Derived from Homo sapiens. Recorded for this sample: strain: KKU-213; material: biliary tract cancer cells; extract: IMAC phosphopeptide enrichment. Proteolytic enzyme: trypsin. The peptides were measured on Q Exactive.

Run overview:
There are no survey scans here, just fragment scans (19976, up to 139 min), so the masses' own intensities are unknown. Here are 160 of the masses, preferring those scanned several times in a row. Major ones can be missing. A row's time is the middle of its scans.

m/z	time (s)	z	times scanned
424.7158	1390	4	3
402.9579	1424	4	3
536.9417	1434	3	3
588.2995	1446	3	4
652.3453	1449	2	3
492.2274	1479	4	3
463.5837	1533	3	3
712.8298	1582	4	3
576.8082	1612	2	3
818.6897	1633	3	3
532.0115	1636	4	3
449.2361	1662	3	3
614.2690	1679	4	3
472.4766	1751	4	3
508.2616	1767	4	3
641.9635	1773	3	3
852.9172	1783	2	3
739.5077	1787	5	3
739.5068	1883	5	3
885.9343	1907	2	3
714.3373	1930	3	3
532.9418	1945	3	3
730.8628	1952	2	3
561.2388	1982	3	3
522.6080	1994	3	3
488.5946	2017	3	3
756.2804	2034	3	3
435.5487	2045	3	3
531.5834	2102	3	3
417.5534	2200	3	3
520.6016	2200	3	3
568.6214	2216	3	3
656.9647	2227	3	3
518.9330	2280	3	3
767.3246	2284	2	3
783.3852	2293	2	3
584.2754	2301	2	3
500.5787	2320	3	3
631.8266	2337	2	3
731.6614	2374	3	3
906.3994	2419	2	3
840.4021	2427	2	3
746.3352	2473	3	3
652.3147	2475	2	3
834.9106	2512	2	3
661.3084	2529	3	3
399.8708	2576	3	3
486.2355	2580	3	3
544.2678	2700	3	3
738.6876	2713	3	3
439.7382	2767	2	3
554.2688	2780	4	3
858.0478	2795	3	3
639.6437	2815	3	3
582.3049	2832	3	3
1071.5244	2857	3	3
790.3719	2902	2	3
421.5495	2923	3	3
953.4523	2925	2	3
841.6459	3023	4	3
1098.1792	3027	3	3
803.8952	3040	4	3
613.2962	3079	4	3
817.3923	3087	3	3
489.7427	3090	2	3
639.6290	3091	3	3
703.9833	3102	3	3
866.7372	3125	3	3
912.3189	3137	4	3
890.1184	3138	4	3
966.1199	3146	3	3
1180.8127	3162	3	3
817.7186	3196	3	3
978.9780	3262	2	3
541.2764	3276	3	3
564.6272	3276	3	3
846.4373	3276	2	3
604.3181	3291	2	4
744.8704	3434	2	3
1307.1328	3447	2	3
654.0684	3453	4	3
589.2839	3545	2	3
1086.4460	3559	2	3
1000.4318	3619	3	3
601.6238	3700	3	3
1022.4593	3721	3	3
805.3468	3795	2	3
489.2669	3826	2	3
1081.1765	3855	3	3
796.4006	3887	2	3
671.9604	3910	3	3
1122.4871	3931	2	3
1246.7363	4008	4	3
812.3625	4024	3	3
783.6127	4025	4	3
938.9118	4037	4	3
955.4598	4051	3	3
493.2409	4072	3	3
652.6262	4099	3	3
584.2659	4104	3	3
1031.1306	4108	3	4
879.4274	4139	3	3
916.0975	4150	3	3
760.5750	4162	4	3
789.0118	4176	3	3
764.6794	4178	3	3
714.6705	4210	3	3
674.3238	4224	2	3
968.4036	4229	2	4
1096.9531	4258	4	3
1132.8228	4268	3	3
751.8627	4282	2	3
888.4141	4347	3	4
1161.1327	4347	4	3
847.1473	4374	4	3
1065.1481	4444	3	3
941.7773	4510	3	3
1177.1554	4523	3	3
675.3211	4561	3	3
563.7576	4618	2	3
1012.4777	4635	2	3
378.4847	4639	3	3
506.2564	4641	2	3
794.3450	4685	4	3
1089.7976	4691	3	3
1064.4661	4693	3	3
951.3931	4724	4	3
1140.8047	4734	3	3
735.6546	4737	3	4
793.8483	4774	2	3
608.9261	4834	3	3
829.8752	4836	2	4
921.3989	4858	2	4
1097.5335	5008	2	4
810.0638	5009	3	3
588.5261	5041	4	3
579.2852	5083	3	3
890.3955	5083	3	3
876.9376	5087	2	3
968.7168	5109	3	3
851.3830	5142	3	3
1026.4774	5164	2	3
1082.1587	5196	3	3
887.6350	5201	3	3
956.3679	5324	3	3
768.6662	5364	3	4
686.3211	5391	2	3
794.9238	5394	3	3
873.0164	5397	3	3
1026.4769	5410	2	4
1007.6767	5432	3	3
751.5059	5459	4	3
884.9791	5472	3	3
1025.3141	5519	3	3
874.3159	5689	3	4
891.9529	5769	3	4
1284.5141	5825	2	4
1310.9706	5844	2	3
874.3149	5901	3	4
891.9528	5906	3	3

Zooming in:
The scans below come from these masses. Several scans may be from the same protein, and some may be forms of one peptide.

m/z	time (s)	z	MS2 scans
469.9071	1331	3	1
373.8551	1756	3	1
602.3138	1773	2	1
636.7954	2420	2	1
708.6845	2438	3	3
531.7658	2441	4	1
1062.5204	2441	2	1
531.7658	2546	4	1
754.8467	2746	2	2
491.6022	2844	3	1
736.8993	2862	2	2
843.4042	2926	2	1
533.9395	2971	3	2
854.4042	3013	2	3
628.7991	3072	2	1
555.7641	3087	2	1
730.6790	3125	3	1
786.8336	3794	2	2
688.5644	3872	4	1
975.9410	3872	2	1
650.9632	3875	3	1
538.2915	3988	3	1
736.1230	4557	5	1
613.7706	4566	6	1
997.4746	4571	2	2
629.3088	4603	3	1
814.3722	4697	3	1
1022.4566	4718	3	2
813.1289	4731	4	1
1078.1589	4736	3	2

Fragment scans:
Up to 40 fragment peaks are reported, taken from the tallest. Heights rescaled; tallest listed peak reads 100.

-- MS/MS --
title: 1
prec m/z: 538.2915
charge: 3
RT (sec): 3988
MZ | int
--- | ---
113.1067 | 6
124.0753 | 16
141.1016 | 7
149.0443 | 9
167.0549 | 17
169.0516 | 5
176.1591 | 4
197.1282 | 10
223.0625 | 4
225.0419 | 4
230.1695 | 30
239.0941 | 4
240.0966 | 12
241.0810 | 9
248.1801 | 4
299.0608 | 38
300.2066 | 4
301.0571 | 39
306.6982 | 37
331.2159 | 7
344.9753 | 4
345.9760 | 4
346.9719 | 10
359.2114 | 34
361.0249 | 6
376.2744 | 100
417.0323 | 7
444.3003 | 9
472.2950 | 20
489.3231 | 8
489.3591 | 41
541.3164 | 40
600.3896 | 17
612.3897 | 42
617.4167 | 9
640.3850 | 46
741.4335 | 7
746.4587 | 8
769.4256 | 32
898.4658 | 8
Fragment ions:
376.27	y1
640.39	b4-H3PO4
489.36	y2
541.32	b3-H3PO4
359.21	b1
769.43	b5-H3PO4
230.17	intact tag
472.30	b2
600.39	y3-NH3
617.42	y3
444.30	a2
746.46	y4
898.47	b6-H3PO4
331.22	a1
Matches:
1) [TMT6plex]-ELS[Phospho]VEEQIK[TMT6plex]: near certain

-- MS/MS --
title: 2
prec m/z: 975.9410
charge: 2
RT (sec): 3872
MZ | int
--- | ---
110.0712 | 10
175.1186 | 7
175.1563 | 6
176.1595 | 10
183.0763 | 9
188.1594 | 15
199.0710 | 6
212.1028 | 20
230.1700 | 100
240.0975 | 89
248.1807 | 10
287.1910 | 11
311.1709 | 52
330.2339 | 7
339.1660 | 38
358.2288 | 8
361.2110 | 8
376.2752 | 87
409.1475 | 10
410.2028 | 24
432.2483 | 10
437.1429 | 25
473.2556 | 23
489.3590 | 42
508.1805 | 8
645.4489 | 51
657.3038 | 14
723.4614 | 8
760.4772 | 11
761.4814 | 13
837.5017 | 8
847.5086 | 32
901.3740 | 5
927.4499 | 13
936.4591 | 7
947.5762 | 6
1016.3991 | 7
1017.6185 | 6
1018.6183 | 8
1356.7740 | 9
Fragment ions:
230.17	intact tag
376.28	y1
489.36	y2
473.26	b3
657.30	b5-H3PO4
287.19	b1
723.46	y4
837.50	y5
358.23	b2
330.23	a2
1016.40	b8-H3PO4
901.37	b7-H3PO4
Matches:
1) [TMT6plex]-GADS[Phospho]DEDDNSFLK[TMT6plex]: near certain

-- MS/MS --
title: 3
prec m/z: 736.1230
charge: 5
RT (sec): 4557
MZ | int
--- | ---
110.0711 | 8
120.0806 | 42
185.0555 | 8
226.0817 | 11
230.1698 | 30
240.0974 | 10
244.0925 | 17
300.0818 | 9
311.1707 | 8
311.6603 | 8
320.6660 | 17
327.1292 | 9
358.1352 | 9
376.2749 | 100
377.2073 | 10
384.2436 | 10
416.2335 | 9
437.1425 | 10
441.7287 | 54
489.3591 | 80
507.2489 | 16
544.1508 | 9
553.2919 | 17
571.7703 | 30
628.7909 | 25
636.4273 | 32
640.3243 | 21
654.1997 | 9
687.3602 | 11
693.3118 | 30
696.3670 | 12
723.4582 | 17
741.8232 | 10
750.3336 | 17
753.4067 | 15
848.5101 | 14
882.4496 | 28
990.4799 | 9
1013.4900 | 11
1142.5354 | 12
Relative to scan 2, this peptide measures about 1725.71 Da heavier. Shared peaks include scan 2's y1, y2 and y4.
Fragment ions:
376.27	y1
489.36	y2
441.73	b6(2+)
120.08	imm F
636.43	y3
230.17	intact tag
693.31	b10(2+)
571.77	b8(2+)
882.45	b6
628.79	b9(2+)
640.32	b4
320.67	b4(2+)
553.29	b3
244.09	internal EN
723.46	y4
750.33	b11(2+)
507.25	b7(2+)
753.41	b5
1142.54	b8
226.08	internal EN-H2O
1013.49	b7
741.82	b11-NH3(2+)
377.21	b5(2+)
416.23	b2
358.14	internal NEN
311.66	b4-H2O(2+)
110.07	imm H
Matches:
1) [TMT6plex]-EGHSLEMENENLVEN[Deamidated]GADS[Phospho]DEDDNSFLK[TMT6plex]: toss-up
2) [TMT6plex]-EGHSLEMENENLVENGADS[Phospho]DEDDNSFLK[TMT6plex] via the M+1 peak: long shot
3) [TMT6plex]-EGHSLEMENENLVENGADS[Phospho]DEDDN[Deamidated]SFLK[TMT6plex]: long shot

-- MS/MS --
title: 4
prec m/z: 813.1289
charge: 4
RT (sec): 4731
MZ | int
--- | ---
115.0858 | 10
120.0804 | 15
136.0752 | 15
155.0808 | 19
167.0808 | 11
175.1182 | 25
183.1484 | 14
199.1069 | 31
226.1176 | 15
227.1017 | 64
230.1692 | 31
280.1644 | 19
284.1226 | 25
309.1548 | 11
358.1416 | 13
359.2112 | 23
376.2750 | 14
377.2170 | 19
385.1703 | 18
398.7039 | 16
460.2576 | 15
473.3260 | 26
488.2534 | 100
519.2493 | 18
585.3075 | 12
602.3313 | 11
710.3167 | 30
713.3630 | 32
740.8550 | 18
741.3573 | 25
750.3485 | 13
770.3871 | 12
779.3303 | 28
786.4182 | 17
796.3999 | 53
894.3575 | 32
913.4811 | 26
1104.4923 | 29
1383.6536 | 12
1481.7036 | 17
Fragment ions:
488.25	b2
227.10	internal EP
796.40	b5-H2O
894.36	y7
713.36	b4
230.17	intact tag
199.11	internal TP
1104.49	y9
779.33	y6
913.48	b6
741.36	y13-H3PO4(2+) isotope
175.12	y1
284.12	internal PGE
359.21	b1
155.08	internal PG
385.17	internal PGET
740.86	y13-H3PO4(2+)
519.25	y4
226.12	internal PQ
460.26	a2
585.31	b3
1383.65	b10
Matches:
1) [TMT6plex]-EEPQTVPEM[Oxidation]PGETPPLS[Phospho]PIDMESQER via the M+1 peak: very likely

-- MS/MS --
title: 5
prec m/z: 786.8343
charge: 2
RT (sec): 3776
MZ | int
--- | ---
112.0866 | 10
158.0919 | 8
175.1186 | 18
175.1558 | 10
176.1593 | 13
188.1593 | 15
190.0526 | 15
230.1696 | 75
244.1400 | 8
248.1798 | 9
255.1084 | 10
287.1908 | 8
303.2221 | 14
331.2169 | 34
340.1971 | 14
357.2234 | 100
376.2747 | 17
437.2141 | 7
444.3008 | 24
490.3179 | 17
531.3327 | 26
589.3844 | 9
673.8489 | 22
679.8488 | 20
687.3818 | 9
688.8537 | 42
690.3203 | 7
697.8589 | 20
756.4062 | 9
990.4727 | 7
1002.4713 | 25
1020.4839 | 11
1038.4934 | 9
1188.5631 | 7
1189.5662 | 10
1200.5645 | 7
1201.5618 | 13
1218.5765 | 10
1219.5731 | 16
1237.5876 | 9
Fragment ions:
357.22	y3-H3PO4
230.17	intact tag
331.22	b1
531.33	b3
444.30	b2
175.12	y1
303.22	a1
1020.48	b8-H3PO4
112.09	imm R-NH3
687.38	b5-H3PO4
158.09	y1-NH3
244.14	y2-H3PO4
690.32	y6-H3PO4
Matches:
1) [TMT6plex]-TLSSS[Phospho]SMDLS[Phospho]R: toss-up
2) [TMT6plex]-TLSS[Phospho]SSMDLS[Phospho]R: long shot

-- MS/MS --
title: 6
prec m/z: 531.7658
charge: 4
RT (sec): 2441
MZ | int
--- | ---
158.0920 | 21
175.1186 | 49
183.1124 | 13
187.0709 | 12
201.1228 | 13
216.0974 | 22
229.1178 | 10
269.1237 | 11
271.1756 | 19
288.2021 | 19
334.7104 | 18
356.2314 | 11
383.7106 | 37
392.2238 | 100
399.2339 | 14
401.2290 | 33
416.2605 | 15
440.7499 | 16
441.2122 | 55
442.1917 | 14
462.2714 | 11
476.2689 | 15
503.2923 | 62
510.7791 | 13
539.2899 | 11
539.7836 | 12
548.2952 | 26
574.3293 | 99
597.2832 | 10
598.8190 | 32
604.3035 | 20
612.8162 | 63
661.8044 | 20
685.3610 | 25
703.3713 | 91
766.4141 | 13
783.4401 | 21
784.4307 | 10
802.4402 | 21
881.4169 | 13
Fragment ions:
392.22	b5-H3PO4(2+)
574.33	y5
703.37	y6
612.82	b10-H3PO4(2+)
503.29	y4
441.21	b5(2+)
175.12	y1
548.30	b9-H3PO4(2+)
685.36	y6-H2O
216.10	internal SQ
158.09	y1-NH3
802.44	y7
783.44	b5-H3PO4
661.80	b10(2+)
271.18	y2-NH3
288.20	y2
334.71	b4-H3PO4(2+)
440.75	b6-H3PO4(2+)
476.27	b7-H3PO4(2+)
416.26	y3
442.19	internal PASGE
399.23	y3-NH3
201.12	internal EV-CO
881.42	b5
187.07	internal GE
784.43	y7-H2O
229.12	internal EV
597.28	b9(2+)
Matches:
1) [TMT6plex]-RRGS[Phospho]DPASGEVEASQLR: near certain

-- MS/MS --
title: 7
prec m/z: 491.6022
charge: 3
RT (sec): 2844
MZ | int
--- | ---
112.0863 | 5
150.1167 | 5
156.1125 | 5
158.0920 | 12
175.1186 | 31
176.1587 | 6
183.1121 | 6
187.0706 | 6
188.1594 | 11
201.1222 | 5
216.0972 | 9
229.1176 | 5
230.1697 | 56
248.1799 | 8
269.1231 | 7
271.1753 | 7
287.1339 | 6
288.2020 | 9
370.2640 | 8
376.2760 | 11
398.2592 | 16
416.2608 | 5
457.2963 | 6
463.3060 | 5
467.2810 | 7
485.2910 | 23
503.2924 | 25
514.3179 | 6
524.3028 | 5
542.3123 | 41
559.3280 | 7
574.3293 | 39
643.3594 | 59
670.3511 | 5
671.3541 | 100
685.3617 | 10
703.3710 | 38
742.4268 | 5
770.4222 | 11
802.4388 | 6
Compared with scan 6, the neutral mass is about 651.25 Da lighter. The peaks in common include that scan's y1, y2, y3, y4, y5, y6 and y7.
Fragment ions:
671.35	b5
643.36	a5
230.17	intact tag
542.31	b4
574.33	y5
703.37	y6
175.12	y1
503.29	y4
485.29	b3
398.26	b2
158.09	y1-NH3
770.42	b6
685.36	y6-H2O
288.20	y2
216.10	internal SQ
370.26	a2
467.28	b3-H2O
271.18	y2-NH3
269.12	internal ASQ-H2O
514.32	a4
457.30	a3
802.44	y7
187.07	internal GE
287.13	internal ASQ
524.30	b4-H2O
416.26	y3
201.12	internal EV-CO
112.09	imm R-NH3
229.12	internal EV
742.43	a6
Matches:
1) [TMT6plex]-PASGEVEASQLR: near certain

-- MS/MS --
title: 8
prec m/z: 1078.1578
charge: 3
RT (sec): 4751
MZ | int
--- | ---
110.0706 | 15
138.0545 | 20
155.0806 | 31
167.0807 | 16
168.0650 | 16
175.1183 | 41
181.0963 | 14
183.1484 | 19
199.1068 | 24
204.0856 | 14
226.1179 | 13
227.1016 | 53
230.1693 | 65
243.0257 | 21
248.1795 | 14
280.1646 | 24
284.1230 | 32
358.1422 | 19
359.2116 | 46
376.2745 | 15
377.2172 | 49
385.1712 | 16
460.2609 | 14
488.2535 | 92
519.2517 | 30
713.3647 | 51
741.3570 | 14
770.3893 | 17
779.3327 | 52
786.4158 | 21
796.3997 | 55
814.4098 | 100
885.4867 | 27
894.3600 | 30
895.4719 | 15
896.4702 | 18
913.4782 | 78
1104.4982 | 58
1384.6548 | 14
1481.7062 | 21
Fragment ions:
814.41	b5
488.25	b2
913.48	b6
230.17	intact tag
1104.50	y9
796.40	b5-H2O
227.10	internal EP
779.33	y6
713.36	b4
359.21	b1
175.12	y1
284.12	internal PGE
155.08	internal PG
519.25	y4
894.36	y7
885.49	a6
199.11	internal TP
786.42	a5
358.14	internal PEM
385.17	internal PGET
895.47	b6-H2O
460.26	a2
181.10	internal TP-H2O
226.12	internal PQ
Matches:
1) [TMT6plex]-EEPQTVPEMPGETPPLS[Phospho]PIDMESQER: toss-up
2) [TMT6plex]-EEPQTVPEMPGET[Phospho]PPLSPIDMESQER: long shot

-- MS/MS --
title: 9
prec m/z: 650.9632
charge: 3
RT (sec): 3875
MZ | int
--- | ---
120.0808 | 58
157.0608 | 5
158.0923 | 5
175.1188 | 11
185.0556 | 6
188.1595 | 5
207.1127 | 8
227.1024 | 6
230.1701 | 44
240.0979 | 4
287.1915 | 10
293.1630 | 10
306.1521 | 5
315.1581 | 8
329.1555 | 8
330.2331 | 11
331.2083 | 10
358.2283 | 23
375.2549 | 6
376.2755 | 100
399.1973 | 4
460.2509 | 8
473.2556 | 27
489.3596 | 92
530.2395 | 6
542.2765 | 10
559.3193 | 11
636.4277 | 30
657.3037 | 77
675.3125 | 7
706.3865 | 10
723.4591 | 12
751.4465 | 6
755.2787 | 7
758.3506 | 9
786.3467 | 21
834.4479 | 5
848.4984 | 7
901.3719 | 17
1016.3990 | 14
The same neutral mass as scan 2, at another charge and at about the same time. Shared peaks include that scan's b1, b2, b3, y1, y2 and y4.
Fragment ions:
376.28	y1
489.36	y2
657.30	b5-H3PO4
120.08	imm F
230.17	intact tag
636.43	y3
473.26	b3
358.23	b2
786.35	b6-H3PO4
901.37	b7-H3PO4
1016.40	b8-H3PO4
723.46	y4
330.23	a2
287.19	b1
542.28	b4-H3PO4
755.28	b5
Matches:
1) [TMT6plex]-GADS[Phospho]DEDDNSFLK[TMT6plex]: near certain

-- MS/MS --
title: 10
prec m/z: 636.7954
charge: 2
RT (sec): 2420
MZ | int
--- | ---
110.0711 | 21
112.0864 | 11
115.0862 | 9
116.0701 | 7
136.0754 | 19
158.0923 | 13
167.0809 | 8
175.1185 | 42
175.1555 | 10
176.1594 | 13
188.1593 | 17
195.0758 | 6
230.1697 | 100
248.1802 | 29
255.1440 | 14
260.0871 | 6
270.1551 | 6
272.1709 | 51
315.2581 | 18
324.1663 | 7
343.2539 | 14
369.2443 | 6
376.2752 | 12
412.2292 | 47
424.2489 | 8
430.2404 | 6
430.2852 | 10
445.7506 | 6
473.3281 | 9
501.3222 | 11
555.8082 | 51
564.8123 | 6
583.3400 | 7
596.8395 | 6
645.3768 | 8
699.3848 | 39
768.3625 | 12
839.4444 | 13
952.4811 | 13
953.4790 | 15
Fragment ions:
230.17	intact tag
272.17	y2
412.23	y4-H3PO4
175.12	y1
699.38	b5-CH4SO
315.26	a1
255.14	y2-NH3
343.25	b1
158.09	y1-NH3
501.32	b3
112.09	imm R-NH3
430.29	b2
473.33	a3
Matches:
1) [TMT6plex]-ISAM[Oxidation]DAS[Phospho]PR: near certain

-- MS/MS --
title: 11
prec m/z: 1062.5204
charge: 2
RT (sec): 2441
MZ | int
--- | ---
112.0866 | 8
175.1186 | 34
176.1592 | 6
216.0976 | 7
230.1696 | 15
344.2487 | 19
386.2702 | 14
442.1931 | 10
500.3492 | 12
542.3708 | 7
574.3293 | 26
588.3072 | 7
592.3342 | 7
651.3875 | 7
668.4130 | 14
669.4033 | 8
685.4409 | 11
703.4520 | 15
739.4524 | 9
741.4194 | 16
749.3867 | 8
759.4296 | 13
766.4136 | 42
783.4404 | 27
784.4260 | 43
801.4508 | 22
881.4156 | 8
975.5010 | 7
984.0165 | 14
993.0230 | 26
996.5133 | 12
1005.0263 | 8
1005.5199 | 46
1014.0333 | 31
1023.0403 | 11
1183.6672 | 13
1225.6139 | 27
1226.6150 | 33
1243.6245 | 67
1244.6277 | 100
The same neutral mass as scan 6, at another charge and at about the same time. The peaks in common include that scan's b5, y1 and y5.
Fragment ions:
1244.63	y12 isotope
1243.62	y12
784.43	y7-H2O
175.12	y1
1226.62	y12-H2O isotope
783.44	b5-H3PO4
1225.61	y12-H2O
574.33	y5
230.17	intact tag
668.41	b4-H3PO4
386.27	b1
442.19	internal PASGE
112.09	imm R-NH3
881.42	b5
542.37	b2
216.10	internal ASG
Matches:
1) [TMT6plex]-RRGS[Phospho]DPASGEVEASQLR: very likely

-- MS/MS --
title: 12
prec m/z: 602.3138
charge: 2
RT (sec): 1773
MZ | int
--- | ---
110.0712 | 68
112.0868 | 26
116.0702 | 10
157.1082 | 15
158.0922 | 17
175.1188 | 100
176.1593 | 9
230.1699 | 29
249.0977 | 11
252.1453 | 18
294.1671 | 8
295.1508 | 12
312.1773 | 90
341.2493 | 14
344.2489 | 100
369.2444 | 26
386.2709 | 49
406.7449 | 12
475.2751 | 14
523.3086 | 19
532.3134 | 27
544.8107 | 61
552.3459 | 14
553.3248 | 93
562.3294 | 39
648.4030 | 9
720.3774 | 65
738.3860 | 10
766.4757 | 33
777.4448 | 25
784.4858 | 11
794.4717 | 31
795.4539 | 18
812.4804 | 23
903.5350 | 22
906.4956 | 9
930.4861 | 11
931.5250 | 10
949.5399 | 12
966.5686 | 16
Fragment ions:
175.12	y1
553.32	precursor-H3PO4(2+)
312.18	y2
110.07	imm H
720.38	y6-H3PO4
386.27	b1
794.47	b5-H3PO4
230.17	intact tag
112.09	imm R-NH3
158.09	y1-NH3
157.11	y1-H2O
552.35	b3-H3PO4
295.15	y2-NH3
931.53	b6-H3PO4
294.17	y2-H2O
Matches:
1) [TMT6plex]-RPS[Phospho]LEHR: near certain

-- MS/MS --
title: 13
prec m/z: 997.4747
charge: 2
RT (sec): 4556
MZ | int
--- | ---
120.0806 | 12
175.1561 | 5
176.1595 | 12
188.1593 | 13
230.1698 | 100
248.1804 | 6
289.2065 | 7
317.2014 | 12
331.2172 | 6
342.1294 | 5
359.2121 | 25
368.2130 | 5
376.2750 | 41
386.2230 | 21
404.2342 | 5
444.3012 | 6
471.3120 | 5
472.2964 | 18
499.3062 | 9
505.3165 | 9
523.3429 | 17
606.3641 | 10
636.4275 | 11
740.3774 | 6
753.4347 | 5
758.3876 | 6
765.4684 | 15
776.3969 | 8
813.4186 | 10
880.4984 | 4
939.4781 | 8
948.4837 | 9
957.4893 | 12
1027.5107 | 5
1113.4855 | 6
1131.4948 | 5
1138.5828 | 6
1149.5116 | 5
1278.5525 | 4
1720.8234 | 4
Fragment ions:
230.17	intact tag
376.28	y1
386.22	b2-H2O
523.34	y2
765.47	y4
120.08	imm F
317.20	b1
636.43	y3
948.48	precursor-H3PO4(2+)
499.31	b3-H2O
289.21	a1
1138.58	y7
758.39	b6-H3PO4
1131.49	b9-H3PO4
404.23	b2
880.50	y5
Matches:
1) [TMT6plex]-SSLS[Phospho]GDEEDELFK[TMT6plex]: very likely
2) [TMT6plex]-SS[Phospho]LSGDEEDELFK[TMT6plex]: long shot

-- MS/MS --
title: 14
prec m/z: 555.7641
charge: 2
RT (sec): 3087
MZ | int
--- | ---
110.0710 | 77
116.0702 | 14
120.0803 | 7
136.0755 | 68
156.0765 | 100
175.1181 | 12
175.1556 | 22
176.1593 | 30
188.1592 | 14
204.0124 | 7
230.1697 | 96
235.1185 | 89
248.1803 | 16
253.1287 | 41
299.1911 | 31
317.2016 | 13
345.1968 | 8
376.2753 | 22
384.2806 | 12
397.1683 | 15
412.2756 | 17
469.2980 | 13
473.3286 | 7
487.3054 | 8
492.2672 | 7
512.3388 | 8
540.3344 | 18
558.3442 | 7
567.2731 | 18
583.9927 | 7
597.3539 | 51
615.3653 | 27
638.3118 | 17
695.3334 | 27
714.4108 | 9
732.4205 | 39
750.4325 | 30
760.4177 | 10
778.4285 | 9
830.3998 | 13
Fragment ions:
156.08	y1
230.17	intact tag
235.12	y2-H2O
110.07	imm H
136.08	imm Y
597.35	b5-H3PO4
253.13	y2
695.33	b5
540.33	b4-H3PO4
567.27	b3
412.28	b2-H3PO4
638.31	b4
397.17	b1
469.30	b3-H3PO4
760.42	b6-H3PO4
Matches:
1) [TMT6plex]-S[Phospho]LGAGYPH: near certain

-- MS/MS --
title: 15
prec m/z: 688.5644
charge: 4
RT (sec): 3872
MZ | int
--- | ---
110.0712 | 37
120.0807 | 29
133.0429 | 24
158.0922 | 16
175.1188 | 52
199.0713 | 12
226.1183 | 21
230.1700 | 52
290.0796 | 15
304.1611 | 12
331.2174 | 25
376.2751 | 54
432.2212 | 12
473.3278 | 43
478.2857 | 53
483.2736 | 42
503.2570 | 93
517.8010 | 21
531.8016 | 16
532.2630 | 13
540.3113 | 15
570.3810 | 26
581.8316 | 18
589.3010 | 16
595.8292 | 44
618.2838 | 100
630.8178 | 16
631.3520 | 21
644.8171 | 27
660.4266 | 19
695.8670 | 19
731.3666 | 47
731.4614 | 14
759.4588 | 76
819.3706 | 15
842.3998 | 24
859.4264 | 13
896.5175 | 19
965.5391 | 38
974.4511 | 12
Fragment ions:
618.28	y5
503.26	y4
759.46	b5
478.29	b2
230.17	intact tag
175.12	y1
731.37	y6
595.83	b9-H3PO4(2+)
483.27	b7-H3PO4(2+)
965.54	b7-H3PO4
110.07	imm H
120.08	imm F
644.82	b9(2+)
331.22	b1
842.40	y7-NH3
133.04	imm C(cam)
631.35	b10-H3PO4(2+)
226.12	internal PQ
695.87	b11-H3PO4(2+)
896.52	b6
531.80	b8-H3PO4(2+)
158.09	y1-NH3
290.08	internal EC[Carbamidomethyl]
731.46	a5
859.43	y7
532.26	b7(2+)
432.22	y3
304.16	y2
974.45	y8
Matches:
1) [TMT6plex]-TFPLAHS[Phospho]PQAEC[Carbamidomethyl]EDQLDAQER: near certain

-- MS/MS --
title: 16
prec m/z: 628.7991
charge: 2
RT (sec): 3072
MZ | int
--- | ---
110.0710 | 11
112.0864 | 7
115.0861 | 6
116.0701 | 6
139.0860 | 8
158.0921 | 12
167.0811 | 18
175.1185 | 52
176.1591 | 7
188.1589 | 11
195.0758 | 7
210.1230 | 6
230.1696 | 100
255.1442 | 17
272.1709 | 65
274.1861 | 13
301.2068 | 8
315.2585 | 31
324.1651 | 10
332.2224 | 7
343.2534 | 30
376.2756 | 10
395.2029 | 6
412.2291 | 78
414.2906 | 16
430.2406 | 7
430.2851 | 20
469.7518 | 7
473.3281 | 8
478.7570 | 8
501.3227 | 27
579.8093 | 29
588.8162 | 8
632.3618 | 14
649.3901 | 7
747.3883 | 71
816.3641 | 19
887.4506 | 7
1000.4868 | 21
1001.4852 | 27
Relative to scan 10, the neutral mass is about 15.99 Da lighter. Shared peaks include scan 10's b1, b2, b3, y1 and y2.
Fragment ions:
230.17	intact tag
412.23	y4-H3PO4
747.39	b5
272.17	y2
175.12	y1
315.26	a1
343.25	b1
579.81	precursor-H3PO4(2+)
501.32	b3
430.29	b2
816.36	y8-H3PO4
255.14	y2-NH3
632.36	b4
158.09	y1-NH3
473.33	a3
887.45	b7-H3PO4
112.09	imm R-NH3
Matches:
1) [TMT6plex]-ISAMDAS[Phospho]PR: near certain

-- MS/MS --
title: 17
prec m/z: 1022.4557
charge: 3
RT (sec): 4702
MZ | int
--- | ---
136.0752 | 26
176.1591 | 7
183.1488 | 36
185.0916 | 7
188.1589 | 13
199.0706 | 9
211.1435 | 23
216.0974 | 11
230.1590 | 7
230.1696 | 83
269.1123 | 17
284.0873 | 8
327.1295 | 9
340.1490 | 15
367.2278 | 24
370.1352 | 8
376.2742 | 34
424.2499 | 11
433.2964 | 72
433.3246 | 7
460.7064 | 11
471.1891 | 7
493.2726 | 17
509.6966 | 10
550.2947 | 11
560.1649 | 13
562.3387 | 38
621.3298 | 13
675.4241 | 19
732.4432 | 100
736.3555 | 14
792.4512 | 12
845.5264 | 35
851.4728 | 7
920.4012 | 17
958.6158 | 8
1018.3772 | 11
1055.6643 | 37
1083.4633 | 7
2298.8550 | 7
Fragment ions:
732.44	y5
230.17	intact tag
433.30	y2
562.34	y3
1055.66	y8
183.15	internal PL-CO
845.53	y6
376.27	y1
136.08	imm Y
367.23	b1
211.14	internal PL
675.42	y4
493.27	b3-H3PO4
736.36	b6-H3PO4
621.33	b5-H3PO4
216.10	internal NT
424.25	b2
1018.38	b8-H3PO4
550.29	b4-H3PO4
509.70	b8-H3PO4(2+)
958.62	y7
Matches:
1) [TMT6plex]-HGS[Phospho]GADS[Phospho]DYENTQSGDPLLGLEGK[TMT6plex]: very likely
2) [TMT6plex]-HGS[Phospho]GADSDY[Phospho]ENTQSGDPLLGLEGK[TMT6plex]: long shot

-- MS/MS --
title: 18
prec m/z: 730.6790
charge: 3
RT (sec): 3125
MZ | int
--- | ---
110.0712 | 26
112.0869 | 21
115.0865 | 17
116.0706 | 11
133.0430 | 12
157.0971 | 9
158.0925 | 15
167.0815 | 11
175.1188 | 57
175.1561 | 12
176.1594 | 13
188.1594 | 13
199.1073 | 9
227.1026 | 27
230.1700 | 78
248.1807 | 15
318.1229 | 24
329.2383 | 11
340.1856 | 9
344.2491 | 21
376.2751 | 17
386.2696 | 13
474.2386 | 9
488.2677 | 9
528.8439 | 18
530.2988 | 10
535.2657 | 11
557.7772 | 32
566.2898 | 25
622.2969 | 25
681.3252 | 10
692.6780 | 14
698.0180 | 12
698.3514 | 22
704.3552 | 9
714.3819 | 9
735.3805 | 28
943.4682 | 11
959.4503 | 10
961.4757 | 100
Fragment ions:
961.48	y8
230.17	intact tag
175.12	y1
735.38	y6
227.10	internal PE
566.29	b7-H3PO4(2+)
622.30	y5
318.12	y2-NH3
698.35	precursor-H3PO4(3+) isotope
112.09	imm R-NH3
158.09	y1-NH3
386.27	b1
698.02	precursor-H3PO4(3+)
133.04	imm C(cam)
535.27	y4
943.47	y8-H2O
681.33	y11(2+)
199.11	internal PE-CO
340.19	internal PEL
Matches:
1) [TMT6plex]-RFS[Phospho]EERDPELSTVC[Carbamidomethyl]R: near certain

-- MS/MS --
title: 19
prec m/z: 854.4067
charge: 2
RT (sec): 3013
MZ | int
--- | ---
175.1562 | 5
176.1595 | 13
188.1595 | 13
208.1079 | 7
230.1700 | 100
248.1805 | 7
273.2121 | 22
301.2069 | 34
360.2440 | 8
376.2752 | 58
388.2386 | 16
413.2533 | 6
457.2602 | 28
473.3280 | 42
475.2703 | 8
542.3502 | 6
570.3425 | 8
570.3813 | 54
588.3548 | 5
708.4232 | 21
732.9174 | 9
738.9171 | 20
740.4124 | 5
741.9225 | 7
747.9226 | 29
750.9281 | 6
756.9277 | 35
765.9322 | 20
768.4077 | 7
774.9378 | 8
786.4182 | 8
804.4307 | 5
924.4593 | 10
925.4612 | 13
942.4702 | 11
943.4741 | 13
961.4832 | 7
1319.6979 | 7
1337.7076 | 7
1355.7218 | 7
Fragment ions:
230.17	intact tag
376.28	y1
570.38	y3
473.33	y2
301.21	b1
457.26	b3-H2O
273.21	a1
388.24	b2
570.34	b4-H2O
786.42	b6-H2O
475.27	b3
360.24	a2
588.35	b4
804.43	b6
Matches:
1) [TMT6plex]-ASSLSES[Phospho]S[Phospho]PPK[TMT6plex]: likely
2) [TMT6plex]-ASSLS[Phospho]ESS[Phospho]PPK[TMT6plex]: long shot

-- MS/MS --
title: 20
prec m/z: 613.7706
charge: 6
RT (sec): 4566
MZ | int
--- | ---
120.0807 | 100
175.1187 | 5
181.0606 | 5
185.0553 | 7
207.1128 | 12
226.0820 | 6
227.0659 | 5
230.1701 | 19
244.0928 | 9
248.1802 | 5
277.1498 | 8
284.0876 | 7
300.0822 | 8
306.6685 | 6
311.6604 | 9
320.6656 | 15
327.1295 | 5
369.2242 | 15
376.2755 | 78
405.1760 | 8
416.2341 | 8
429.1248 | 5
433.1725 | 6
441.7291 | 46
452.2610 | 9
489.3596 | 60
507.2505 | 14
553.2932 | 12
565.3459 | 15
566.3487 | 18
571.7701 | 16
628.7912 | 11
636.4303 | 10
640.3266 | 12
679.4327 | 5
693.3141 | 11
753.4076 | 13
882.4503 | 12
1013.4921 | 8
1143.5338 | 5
Fragment ions:
120.08	imm F
376.28	y1
489.36	y2
441.73	b6(2+)
230.17	intact tag
571.77	b8(2+)
320.67	b4(2+)
507.25	b7(2+)
753.41	b5
640.33	b4
553.29	b3
882.45	b6
628.79	b9(2+)
693.31	b10(2+)
636.43	y3
244.09	internal EN
311.66	b4-H2O(2+)
416.23	b2
1013.49	b7
277.15	b3(2+)
226.08	internal EN-H2O
Matches:
1) [TMT6plex]-EGHSLEMENENLVEN[Deamidated]GADS[Phospho]DEDDNSFLK[TMT6plex] via the M+1 peak: toss-up
2) [TMT6plex]-EGHSLEMENENLVENGADS[Phospho]DEDDNSFLK[TMT6plex] via the M+2 peak: long shot
3) [TMT6plex]-EGHSLEMENENLVENGADSDEDDNS[Phospho]FLK[TMT6plex] via the M+2 peak: long shot
4) [TMT6plex]-EGHSLEMENEN[Deamidated]LVENGADS[Phospho]DEDDNSFLK[TMT6plex] via the M+1 peak: long shot

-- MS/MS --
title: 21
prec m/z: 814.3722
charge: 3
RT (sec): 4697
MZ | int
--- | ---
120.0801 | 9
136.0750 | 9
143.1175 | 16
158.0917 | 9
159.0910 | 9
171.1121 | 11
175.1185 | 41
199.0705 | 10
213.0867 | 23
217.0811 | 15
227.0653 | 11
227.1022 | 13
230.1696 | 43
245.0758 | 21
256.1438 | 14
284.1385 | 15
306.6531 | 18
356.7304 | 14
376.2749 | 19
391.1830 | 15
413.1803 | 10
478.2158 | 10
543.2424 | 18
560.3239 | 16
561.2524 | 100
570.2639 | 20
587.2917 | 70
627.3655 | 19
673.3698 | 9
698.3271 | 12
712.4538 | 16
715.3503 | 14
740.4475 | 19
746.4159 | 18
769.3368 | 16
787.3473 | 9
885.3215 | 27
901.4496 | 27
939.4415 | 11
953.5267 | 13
Fragment ions:
587.29	y4
230.17	intact tag
175.12	y1
901.45	y7
570.26	y4-NH3
715.35	y5
698.33	y5-NH3
413.18	internal PWE
158.09	y1-NH3
159.09	imm W
Matches:
1) [TMT6plex]-C[Carbamidomethyl]ST[Phospho]PELGLDEQSVQPWER via the M+1 peak: toss-up
2) [TMT6plex]-C[Carbamidomethyl]S[Phospho]TPELGLDEQSVQPWER via the M+1 peak: long shot
3) [TMT6plex]-C[Carbamidomethyl]STPELGLDEQS[Phospho]VQPWER via the M+1 peak: long shot

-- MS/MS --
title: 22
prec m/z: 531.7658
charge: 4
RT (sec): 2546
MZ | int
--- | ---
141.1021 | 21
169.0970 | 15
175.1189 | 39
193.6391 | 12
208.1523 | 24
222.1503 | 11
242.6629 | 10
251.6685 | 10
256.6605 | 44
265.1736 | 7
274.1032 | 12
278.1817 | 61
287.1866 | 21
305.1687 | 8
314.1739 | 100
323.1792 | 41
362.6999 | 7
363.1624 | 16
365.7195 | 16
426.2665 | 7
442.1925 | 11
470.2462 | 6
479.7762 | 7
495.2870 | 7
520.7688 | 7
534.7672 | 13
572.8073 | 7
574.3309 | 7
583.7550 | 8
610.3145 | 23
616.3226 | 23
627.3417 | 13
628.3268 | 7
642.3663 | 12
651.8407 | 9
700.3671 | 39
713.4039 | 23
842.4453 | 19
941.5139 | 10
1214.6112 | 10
Fragment ions:
314.17	b4-H3PO4(2+)
256.66	b3-H3PO4(2+)
175.12	y1
700.37	y13(2+)
713.40	y6-NH3
616.32	y11(2+)
141.10	internal PA-CO
842.45	y7-NH3
363.16	b4(2+)
365.72	y6(2+)
169.10	internal PA
534.77	b9-H3PO4(2+)
627.34	b4-H3PO4
642.37	y5-NH3
274.10	internal SGE
193.64	b1(2+)
222.15	b2(2+)
442.19	internal PASGE
1214.61	y11-NH3
941.51	y8-NH3
651.84	y12(2+)
583.76	b9(2+)
362.70	b5-H3PO4(2+)
479.78	y8(2+)
426.27	b2-NH3
572.81	y10(2+)
470.25	b8-H3PO4(2+)
Matches:
1) [TMT6plex]-RGS[Phospho]DPASGEVEASQLRR: near certain

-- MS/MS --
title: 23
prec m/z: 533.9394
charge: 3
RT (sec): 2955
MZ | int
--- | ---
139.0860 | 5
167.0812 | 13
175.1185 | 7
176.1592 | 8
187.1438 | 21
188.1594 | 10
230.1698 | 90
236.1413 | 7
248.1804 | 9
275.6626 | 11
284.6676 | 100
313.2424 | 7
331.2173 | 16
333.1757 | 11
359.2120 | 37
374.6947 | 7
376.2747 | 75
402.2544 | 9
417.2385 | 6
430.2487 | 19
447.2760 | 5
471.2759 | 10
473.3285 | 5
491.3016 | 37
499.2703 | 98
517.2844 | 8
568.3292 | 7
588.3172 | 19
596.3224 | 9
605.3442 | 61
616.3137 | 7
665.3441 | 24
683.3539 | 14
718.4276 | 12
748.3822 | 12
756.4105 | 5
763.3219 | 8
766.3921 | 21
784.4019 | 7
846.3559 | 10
Fragment ions:
499.27	b3-H3PO4
230.17	intact tag
376.27	y1
605.34	y3
359.21	b1
491.30	y2
430.25	b2
588.32	y3-NH3
331.22	a1
683.35	b5-H3PO4
718.43	y4
596.32	b4-H3PO4
402.25	a2
763.32	b5-H2O
784.40	b6-H3PO4
Matches:
1) [TMT6plex]-EAS[Phospho]PSTLNDK[TMT6plex]: very likely
2) [TMT6plex]-EASPS[Phospho]TLNDK[TMT6plex]: long shot

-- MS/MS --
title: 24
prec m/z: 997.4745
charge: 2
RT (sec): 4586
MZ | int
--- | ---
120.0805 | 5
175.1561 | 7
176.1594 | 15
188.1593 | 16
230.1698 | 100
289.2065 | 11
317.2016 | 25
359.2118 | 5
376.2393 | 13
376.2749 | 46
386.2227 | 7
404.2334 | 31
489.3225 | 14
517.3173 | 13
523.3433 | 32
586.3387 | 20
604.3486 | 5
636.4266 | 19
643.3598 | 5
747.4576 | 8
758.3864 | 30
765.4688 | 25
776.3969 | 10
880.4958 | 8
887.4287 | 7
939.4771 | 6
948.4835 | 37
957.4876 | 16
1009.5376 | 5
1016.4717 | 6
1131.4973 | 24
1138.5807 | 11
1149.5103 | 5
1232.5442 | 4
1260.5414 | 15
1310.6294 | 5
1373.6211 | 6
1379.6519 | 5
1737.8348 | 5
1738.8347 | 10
Same precursor as scan 13. Recurring here: scan 13's b1, b2, y1, y2, y3, y4, y5 and y7.
Fragment ions:
230.17	intact tag
376.27	y1
948.48	precursor-H3PO4(2+)
523.34	y2
404.23	b2
758.39	b6-H3PO4
765.47	y4
317.20	b1
1131.50	b9-H3PO4
586.34	b4-H3PO4
636.43	y3
1260.54	b10-H3PO4
489.32	a3
517.32	b3
376.24	a2
1138.58	y7
289.21	a1
747.46	y4-H2O
880.50	y5
386.22	b2-H2O
887.43	b7-H3PO4
1373.62	b11-H3PO4
1016.47	b8-H3PO4
1310.63	y9
1009.54	y6
120.08	imm F
643.36	b5-H3PO4
1379.65	y10-H3PO4
Matches:
1) [TMT6plex]-SSLS[Phospho]GDEEDELFK[TMT6plex]: near certain

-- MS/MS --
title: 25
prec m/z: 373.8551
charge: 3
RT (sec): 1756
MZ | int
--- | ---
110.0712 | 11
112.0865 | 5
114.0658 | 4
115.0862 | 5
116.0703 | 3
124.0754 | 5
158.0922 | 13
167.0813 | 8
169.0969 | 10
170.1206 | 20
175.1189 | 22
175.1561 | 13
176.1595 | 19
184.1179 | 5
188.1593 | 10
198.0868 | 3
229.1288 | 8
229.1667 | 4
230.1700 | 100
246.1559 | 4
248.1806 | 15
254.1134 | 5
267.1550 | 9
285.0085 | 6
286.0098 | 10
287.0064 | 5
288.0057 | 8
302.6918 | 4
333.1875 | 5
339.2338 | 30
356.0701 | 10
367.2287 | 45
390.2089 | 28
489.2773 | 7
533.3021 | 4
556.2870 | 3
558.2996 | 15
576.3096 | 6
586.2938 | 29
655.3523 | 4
Fragment ions:
230.17	intact tag
367.23	b1
339.23	a1
390.21	y4
175.12	y1
558.30	y6-H3PO4
158.09	y1-NH3
110.07	imm H
267.16	b3-H3PO4(2+)
229.13	y2-NH3
489.28	y5
112.09	imm R-NH3
184.12	b1(2+)
333.19	y3
655.35	y7-H3PO4
533.30	b3-H3PO4
246.16	y2
Matches:
1) [TMT6plex]-HPS[Phospho]VGSAR: near certain

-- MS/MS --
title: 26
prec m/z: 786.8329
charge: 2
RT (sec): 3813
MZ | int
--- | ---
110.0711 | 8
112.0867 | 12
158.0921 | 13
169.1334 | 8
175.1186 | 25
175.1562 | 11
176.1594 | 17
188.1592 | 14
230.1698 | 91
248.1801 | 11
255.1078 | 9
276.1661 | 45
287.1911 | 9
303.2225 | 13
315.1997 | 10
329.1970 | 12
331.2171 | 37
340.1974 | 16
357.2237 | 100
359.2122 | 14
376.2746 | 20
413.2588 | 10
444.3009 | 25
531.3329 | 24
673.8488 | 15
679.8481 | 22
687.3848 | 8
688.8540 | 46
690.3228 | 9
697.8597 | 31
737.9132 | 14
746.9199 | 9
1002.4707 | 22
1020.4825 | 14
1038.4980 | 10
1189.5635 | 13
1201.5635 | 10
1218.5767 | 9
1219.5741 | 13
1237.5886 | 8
Fragment ions:
357.22	y3-H3PO4
230.17	intact tag
331.22	b1
175.12	y1
444.30	b2
531.33	b3
1020.48	b8-H3PO4
158.09	y1-NH3
303.22	a1
112.09	imm R-NH3
690.32	y6-H3PO4
687.38	b5-H3PO4
Matches:
1) [TMT6plex]-TLSSS[Phospho]SMDLS[Phospho]R: toss-up
2) [TMT6plex]-TLSS[Phospho]SSMDLS[Phospho]R: toss-up

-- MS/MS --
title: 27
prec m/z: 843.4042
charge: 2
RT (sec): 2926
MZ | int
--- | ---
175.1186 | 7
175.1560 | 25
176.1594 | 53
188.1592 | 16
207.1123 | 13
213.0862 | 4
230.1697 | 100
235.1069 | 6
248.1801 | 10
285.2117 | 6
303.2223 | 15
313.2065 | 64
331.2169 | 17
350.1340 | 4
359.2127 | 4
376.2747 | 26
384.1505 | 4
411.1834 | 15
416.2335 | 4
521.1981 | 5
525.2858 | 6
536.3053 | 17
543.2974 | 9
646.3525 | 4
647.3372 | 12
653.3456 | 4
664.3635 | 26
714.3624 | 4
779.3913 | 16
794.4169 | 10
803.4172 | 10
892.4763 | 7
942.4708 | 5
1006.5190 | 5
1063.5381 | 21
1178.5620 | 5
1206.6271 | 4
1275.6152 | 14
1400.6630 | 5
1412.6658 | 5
Fragment ions:
230.17	intact tag
664.36	y3
376.27	y1
1063.54	y7
536.31	y2
779.39	y4
411.18	b1
1275.62	y9
647.34	y3-NH3
794.42	precursor-H3PO4(2+)
892.48	y5
525.29	b3-H3PO4
1178.56	y8
1006.52	y6
646.35	y3-H2O
384.15	internal PDGN
Matches:
1) [TMT6plex]-T[Phospho]PDGNLDQC[Carbamidomethyl]K[TMT6plex]: near certain

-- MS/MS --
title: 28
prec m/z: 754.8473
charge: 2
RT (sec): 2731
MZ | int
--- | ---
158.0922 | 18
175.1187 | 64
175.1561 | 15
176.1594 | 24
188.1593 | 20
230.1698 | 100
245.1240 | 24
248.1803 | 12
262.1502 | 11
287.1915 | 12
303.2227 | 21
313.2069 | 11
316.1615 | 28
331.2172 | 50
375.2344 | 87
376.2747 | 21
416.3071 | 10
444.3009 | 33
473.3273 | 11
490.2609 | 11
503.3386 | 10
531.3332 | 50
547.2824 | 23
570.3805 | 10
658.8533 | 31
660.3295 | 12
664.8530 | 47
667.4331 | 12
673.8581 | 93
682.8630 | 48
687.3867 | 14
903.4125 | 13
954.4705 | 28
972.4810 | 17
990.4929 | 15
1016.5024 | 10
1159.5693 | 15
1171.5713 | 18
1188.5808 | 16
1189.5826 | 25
Fragment ions:
230.17	intact tag
375.23	y3
175.12	y1
531.33	b3
331.22	b1
444.30	b2
245.12	y2-NH3
303.22	a1
158.09	y1-NH3
687.39	b5-H3PO4
660.33	y6-CH4SO
262.15	y2
490.26	y4
503.34	a3
416.31	a2
Matches:
1) [TMT6plex]-TLSSS[Phospho]SM[Oxidation]DLSR: toss-up
2) [TMT6plex]-TLSS[Phospho]SSM[Oxidation]DLSR: long shot
3) [TMT6plex]-TLSSSS[Phospho]M[Oxidation]DLSR: long shot

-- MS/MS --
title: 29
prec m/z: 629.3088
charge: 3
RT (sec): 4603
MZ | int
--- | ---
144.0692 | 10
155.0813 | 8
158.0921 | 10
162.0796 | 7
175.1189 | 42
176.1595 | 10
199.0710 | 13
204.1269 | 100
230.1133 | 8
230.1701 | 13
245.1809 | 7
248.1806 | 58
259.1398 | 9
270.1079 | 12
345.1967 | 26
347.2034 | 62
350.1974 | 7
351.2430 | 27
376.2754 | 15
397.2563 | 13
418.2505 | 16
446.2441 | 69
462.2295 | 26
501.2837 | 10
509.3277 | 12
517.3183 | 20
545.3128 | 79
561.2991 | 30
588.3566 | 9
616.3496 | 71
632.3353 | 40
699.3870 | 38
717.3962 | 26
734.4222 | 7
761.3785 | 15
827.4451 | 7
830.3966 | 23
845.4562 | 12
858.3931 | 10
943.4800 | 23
Fragment ions:
545.31	b3
616.35	b4
446.24	b2
347.20	y3
175.12	y1
632.34	y6
699.39	b5-H2O
561.30	y5
462.23	y4
717.40	b5
345.20	b1
830.40	y8-H3PO4
943.48	y9-H3PO4
517.32	a3
418.25	a2
761.38	y7
230.17	intact tag
845.46	b6
158.09	y1-NH3
259.14	y2-NH3
588.36	a4
230.11	internal TQ
827.45	b6-H2O
Matches:
1) [TMT6plex]-DTVATQLS[Phospho]EAVDATR: near certain

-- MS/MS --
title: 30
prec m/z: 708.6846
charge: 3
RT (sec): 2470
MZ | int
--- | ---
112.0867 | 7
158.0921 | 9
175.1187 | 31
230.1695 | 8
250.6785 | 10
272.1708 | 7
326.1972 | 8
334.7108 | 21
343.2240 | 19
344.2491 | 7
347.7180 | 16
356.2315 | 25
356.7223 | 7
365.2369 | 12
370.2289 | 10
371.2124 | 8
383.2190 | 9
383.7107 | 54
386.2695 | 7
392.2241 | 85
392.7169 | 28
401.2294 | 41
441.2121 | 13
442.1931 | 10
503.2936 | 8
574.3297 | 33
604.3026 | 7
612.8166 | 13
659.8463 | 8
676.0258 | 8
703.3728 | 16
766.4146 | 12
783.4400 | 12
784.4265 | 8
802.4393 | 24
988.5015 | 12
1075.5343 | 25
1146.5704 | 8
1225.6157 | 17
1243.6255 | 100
Same neutral mass as scan 6, in a different charge state and at about the same time. Recurring here: scan 6's b5(2+), y1, y4, y5, y6 and y7.
Fragment ions:
1243.63	y12
392.22	b5-H3PO4(2+)
574.33	y5
175.12	y1
392.72	y7-H2O(2+)
1075.53	y10
802.44	y7
334.71	b4-H3PO4(2+)
1225.62	y12-H2O
703.37	y6
441.21	b5(2+)
612.82	b10-H3PO4(2+)
988.50	y9
783.44	b5-H3PO4
442.19	internal PASGE
158.09	y1-NH3
1146.57	y11
784.43	y7-H2O
676.03	precursor-H3PO4(3+)
230.17	intact tag
503.29	y4
386.27	b1
112.09	imm R-NH3
Matches:
1) [TMT6plex]-RRGS[Phospho]DPASGEVEASQLR: near certain

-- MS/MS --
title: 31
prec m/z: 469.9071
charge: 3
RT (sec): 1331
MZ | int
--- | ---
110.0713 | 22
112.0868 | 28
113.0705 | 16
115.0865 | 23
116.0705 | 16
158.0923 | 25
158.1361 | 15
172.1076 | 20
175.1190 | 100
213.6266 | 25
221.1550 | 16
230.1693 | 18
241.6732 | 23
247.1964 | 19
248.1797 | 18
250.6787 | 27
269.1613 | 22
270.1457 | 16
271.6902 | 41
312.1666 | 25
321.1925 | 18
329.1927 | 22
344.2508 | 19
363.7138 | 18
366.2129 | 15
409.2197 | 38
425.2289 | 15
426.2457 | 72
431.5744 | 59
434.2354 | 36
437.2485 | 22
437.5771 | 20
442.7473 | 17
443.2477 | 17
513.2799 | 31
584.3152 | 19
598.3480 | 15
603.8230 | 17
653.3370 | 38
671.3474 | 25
Fragment ions:
175.12	y1
426.25	y4
271.69	b2(2+)
653.34	y7-H3PO4
409.22	y4-NH3
513.28	y5
112.09	imm R-NH3
213.63	y4(2+)
312.17	y3-NH3
158.09	y1-NH3
329.19	y3
437.25	precursor-H3PO4(3+)
584.32	y6
363.71	b4-H3PO4(2+)
230.17	intact tag
443.25	b6-H3PO4(2+) isotope
442.75	b6-H3PO4(2+)
Matches:
1) [TMT6plex]-RRDS[Phospho]ASPPGR: near certain

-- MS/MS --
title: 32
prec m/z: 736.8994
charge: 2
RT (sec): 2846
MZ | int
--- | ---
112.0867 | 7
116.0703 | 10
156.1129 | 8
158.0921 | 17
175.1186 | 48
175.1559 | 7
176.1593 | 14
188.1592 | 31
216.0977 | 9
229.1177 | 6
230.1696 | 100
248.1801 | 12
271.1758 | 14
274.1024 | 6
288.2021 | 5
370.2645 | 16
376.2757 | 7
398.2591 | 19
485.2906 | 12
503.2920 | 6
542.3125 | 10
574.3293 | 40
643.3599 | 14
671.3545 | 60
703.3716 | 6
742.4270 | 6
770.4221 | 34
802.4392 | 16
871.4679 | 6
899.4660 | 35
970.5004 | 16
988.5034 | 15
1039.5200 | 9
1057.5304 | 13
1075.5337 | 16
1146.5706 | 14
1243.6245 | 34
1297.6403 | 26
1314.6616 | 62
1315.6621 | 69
The same neutral mass as scan 7, in a different charge state and at about the same time. The peaks in common include scan 7's b5, b6, y1, y2, y4, y5, y6 and y7.
Fragment ions:
230.17	intact tag
671.35	b5
175.12	y1
574.33	y5
899.47	b7
770.42	b6
398.26	b2
158.09	y1-NH3
970.50	b8
802.44	y7
370.26	a2
1075.53	y10
988.50	y9
1146.57	y11
643.36	a5
271.18	y2-NH3
1057.53	b9
485.29	b3
542.31	b4
216.10	internal SQ
1039.52	b9-H2O
112.09	imm R-NH3
229.12	internal EV
871.47	a7
274.10	internal SGE
503.29	y4
742.43	a6
703.37	y6
288.20	y2
Matches:
1) [TMT6plex]-PASGEVEASQLR: near certain

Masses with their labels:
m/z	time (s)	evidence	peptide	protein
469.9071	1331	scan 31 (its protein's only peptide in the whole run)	[TMT6plex]-RRDS[Phospho]ASPPGR	COG5 (rests on one peptide)
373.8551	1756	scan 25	[TMT6plex]-HPS[Phospho]VGSAR	FRS2
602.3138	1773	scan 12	[TMT6plex]-RPS[Phospho]LEHR	FRS2
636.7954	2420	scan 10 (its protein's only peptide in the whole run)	[TMT6plex]-ISAM[Oxidation]DAS[Phospho]PR	PIKFYVE (rests on one peptide)
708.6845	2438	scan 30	[TMT6plex]-RRGS[Phospho]DPASGEVEASQLR	TMEM40
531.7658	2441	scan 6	[TMT6plex]-RRGS[Phospho]DPASGEVEASQLR	TMEM40
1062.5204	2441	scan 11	[TMT6plex]-RRGS[Phospho]DPASGEVEASQLR	TMEM40
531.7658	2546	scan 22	[TMT6plex]-RGS[Phospho]DPASGEVEASQLRR	TMEM40
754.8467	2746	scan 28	[TMT6plex]-TLSSS[Phospho]SM[Oxidation]DLSR (site uncertain)	KLC2
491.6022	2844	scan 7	[TMT6plex]-PASGEVEASQLR	TMEM40
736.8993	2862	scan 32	[TMT6plex]-PASGEVEASQLR	TMEM40
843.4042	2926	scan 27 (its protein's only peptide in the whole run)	[TMT6plex]-T[Phospho]PDGNLDQC[Carbamidomethyl]K[TMT6plex]	SLC7A1 (rests on one peptide)
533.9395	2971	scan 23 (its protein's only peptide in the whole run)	[TMT6plex]-EAS[Phospho]PSTLNDK[TMT6plex] (site uncertain)	ATXN1 (rests on one peptide)
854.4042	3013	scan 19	[TMT6plex]-ASSLSES[Phospho]S[Phospho]PPK[TMT6plex] (site uncertain)	LIMA1
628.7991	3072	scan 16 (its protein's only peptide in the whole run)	[TMT6plex]-ISAMDAS[Phospho]PR	PIKFYVE (rests on one peptide)
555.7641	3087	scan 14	[TMT6plex]-S[Phospho]LGAGYPH	TMEM40
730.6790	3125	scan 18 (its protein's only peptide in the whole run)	[TMT6plex]-RFS[Phospho]EERDPELSTVC[Carbamidomethyl]R	DTWD2 (rests on one peptide)
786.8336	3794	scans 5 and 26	[TMT6plex]-TLSSS[Phospho]SMDLS[Phospho]R (site uncertain)	KLC2
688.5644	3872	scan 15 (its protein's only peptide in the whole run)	[TMT6plex]-TFPLAHS[Phospho]PQAEC[Carbamidomethyl]EDQLDAQER	KANSL1 (rests on one peptide)
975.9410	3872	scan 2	[TMT6plex]-GADS[Phospho]DEDDNSFLK[TMT6plex]	LIMA1
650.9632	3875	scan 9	[TMT6plex]-GADS[Phospho]DEDDNSFLK[TMT6plex]	LIMA1
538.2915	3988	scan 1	[TMT6plex]-ELS[Phospho]VEEQIK[TMT6plex]	LIMA1
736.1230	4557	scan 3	[TMT6plex]-EGHSLEMENENLVEN[Deamidated]GADS[Phospho]DEDDNSFLK[TMT6plex] (uncertain)	LIMA1
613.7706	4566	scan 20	[TMT6plex]-EGHSLEMENENLVEN[Deamidated]GADS[Phospho]DEDDNSFLK[TMT6plex] via the M+1 peak (modification uncertain)	LIMA1
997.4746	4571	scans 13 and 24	[TMT6plex]-SSLS[Phospho]GDEEDELFK[TMT6plex]	FKBP15
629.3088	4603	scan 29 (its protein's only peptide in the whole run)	[TMT6plex]-DTVATQLS[Phospho]EAVDATR	PLIN3 (rests on one peptide)
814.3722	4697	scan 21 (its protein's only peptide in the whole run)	[TMT6plex]-C[Carbamidomethyl]ST[Phospho]PELGLDEQSVQPWER via the M+1 peak (only a guess)	KANSL1, if the peptide is right (rests on one peptide)
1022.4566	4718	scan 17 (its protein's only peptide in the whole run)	[TMT6plex]-HGS[Phospho]GADS[Phospho]DYENTQSGDPLLGLEGK[TMT6plex] (site uncertain)	GIT1 (rests on one peptide)
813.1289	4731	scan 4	[TMT6plex]-EEPQTVPEM[Oxidation]PGETPPLS[Phospho]PIDMESQER via the M+1 peak	JUN
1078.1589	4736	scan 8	[TMT6plex]-EEPQTVPEMPGETPPLS[Phospho]PIDMESQER (site uncertain)	JUN

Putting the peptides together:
- Scans 1, 2, 3, 9, 19 and 20: 4 peptides of LIM domain and actin-binding protein 1 (LIMA1, Q9UHB6). These scans cover residues 367-377, 668-695 and 739-747 of its 759 residues.
- Scans 6, 7, 11, 14, 22, 30 and 32: 4 peptides of Transmembrane protein 40 (TMEM40, Q8WWA1). These scans cover residues 88-95 and 134-151 of its 233 residues.
- Scans 12 and 25: 2 peptides of Fibroblast growth factor receptor substrate 2 (FRS2, Q8WU20). These scans cover residues 167-174 and 426-432 of its 508 residues.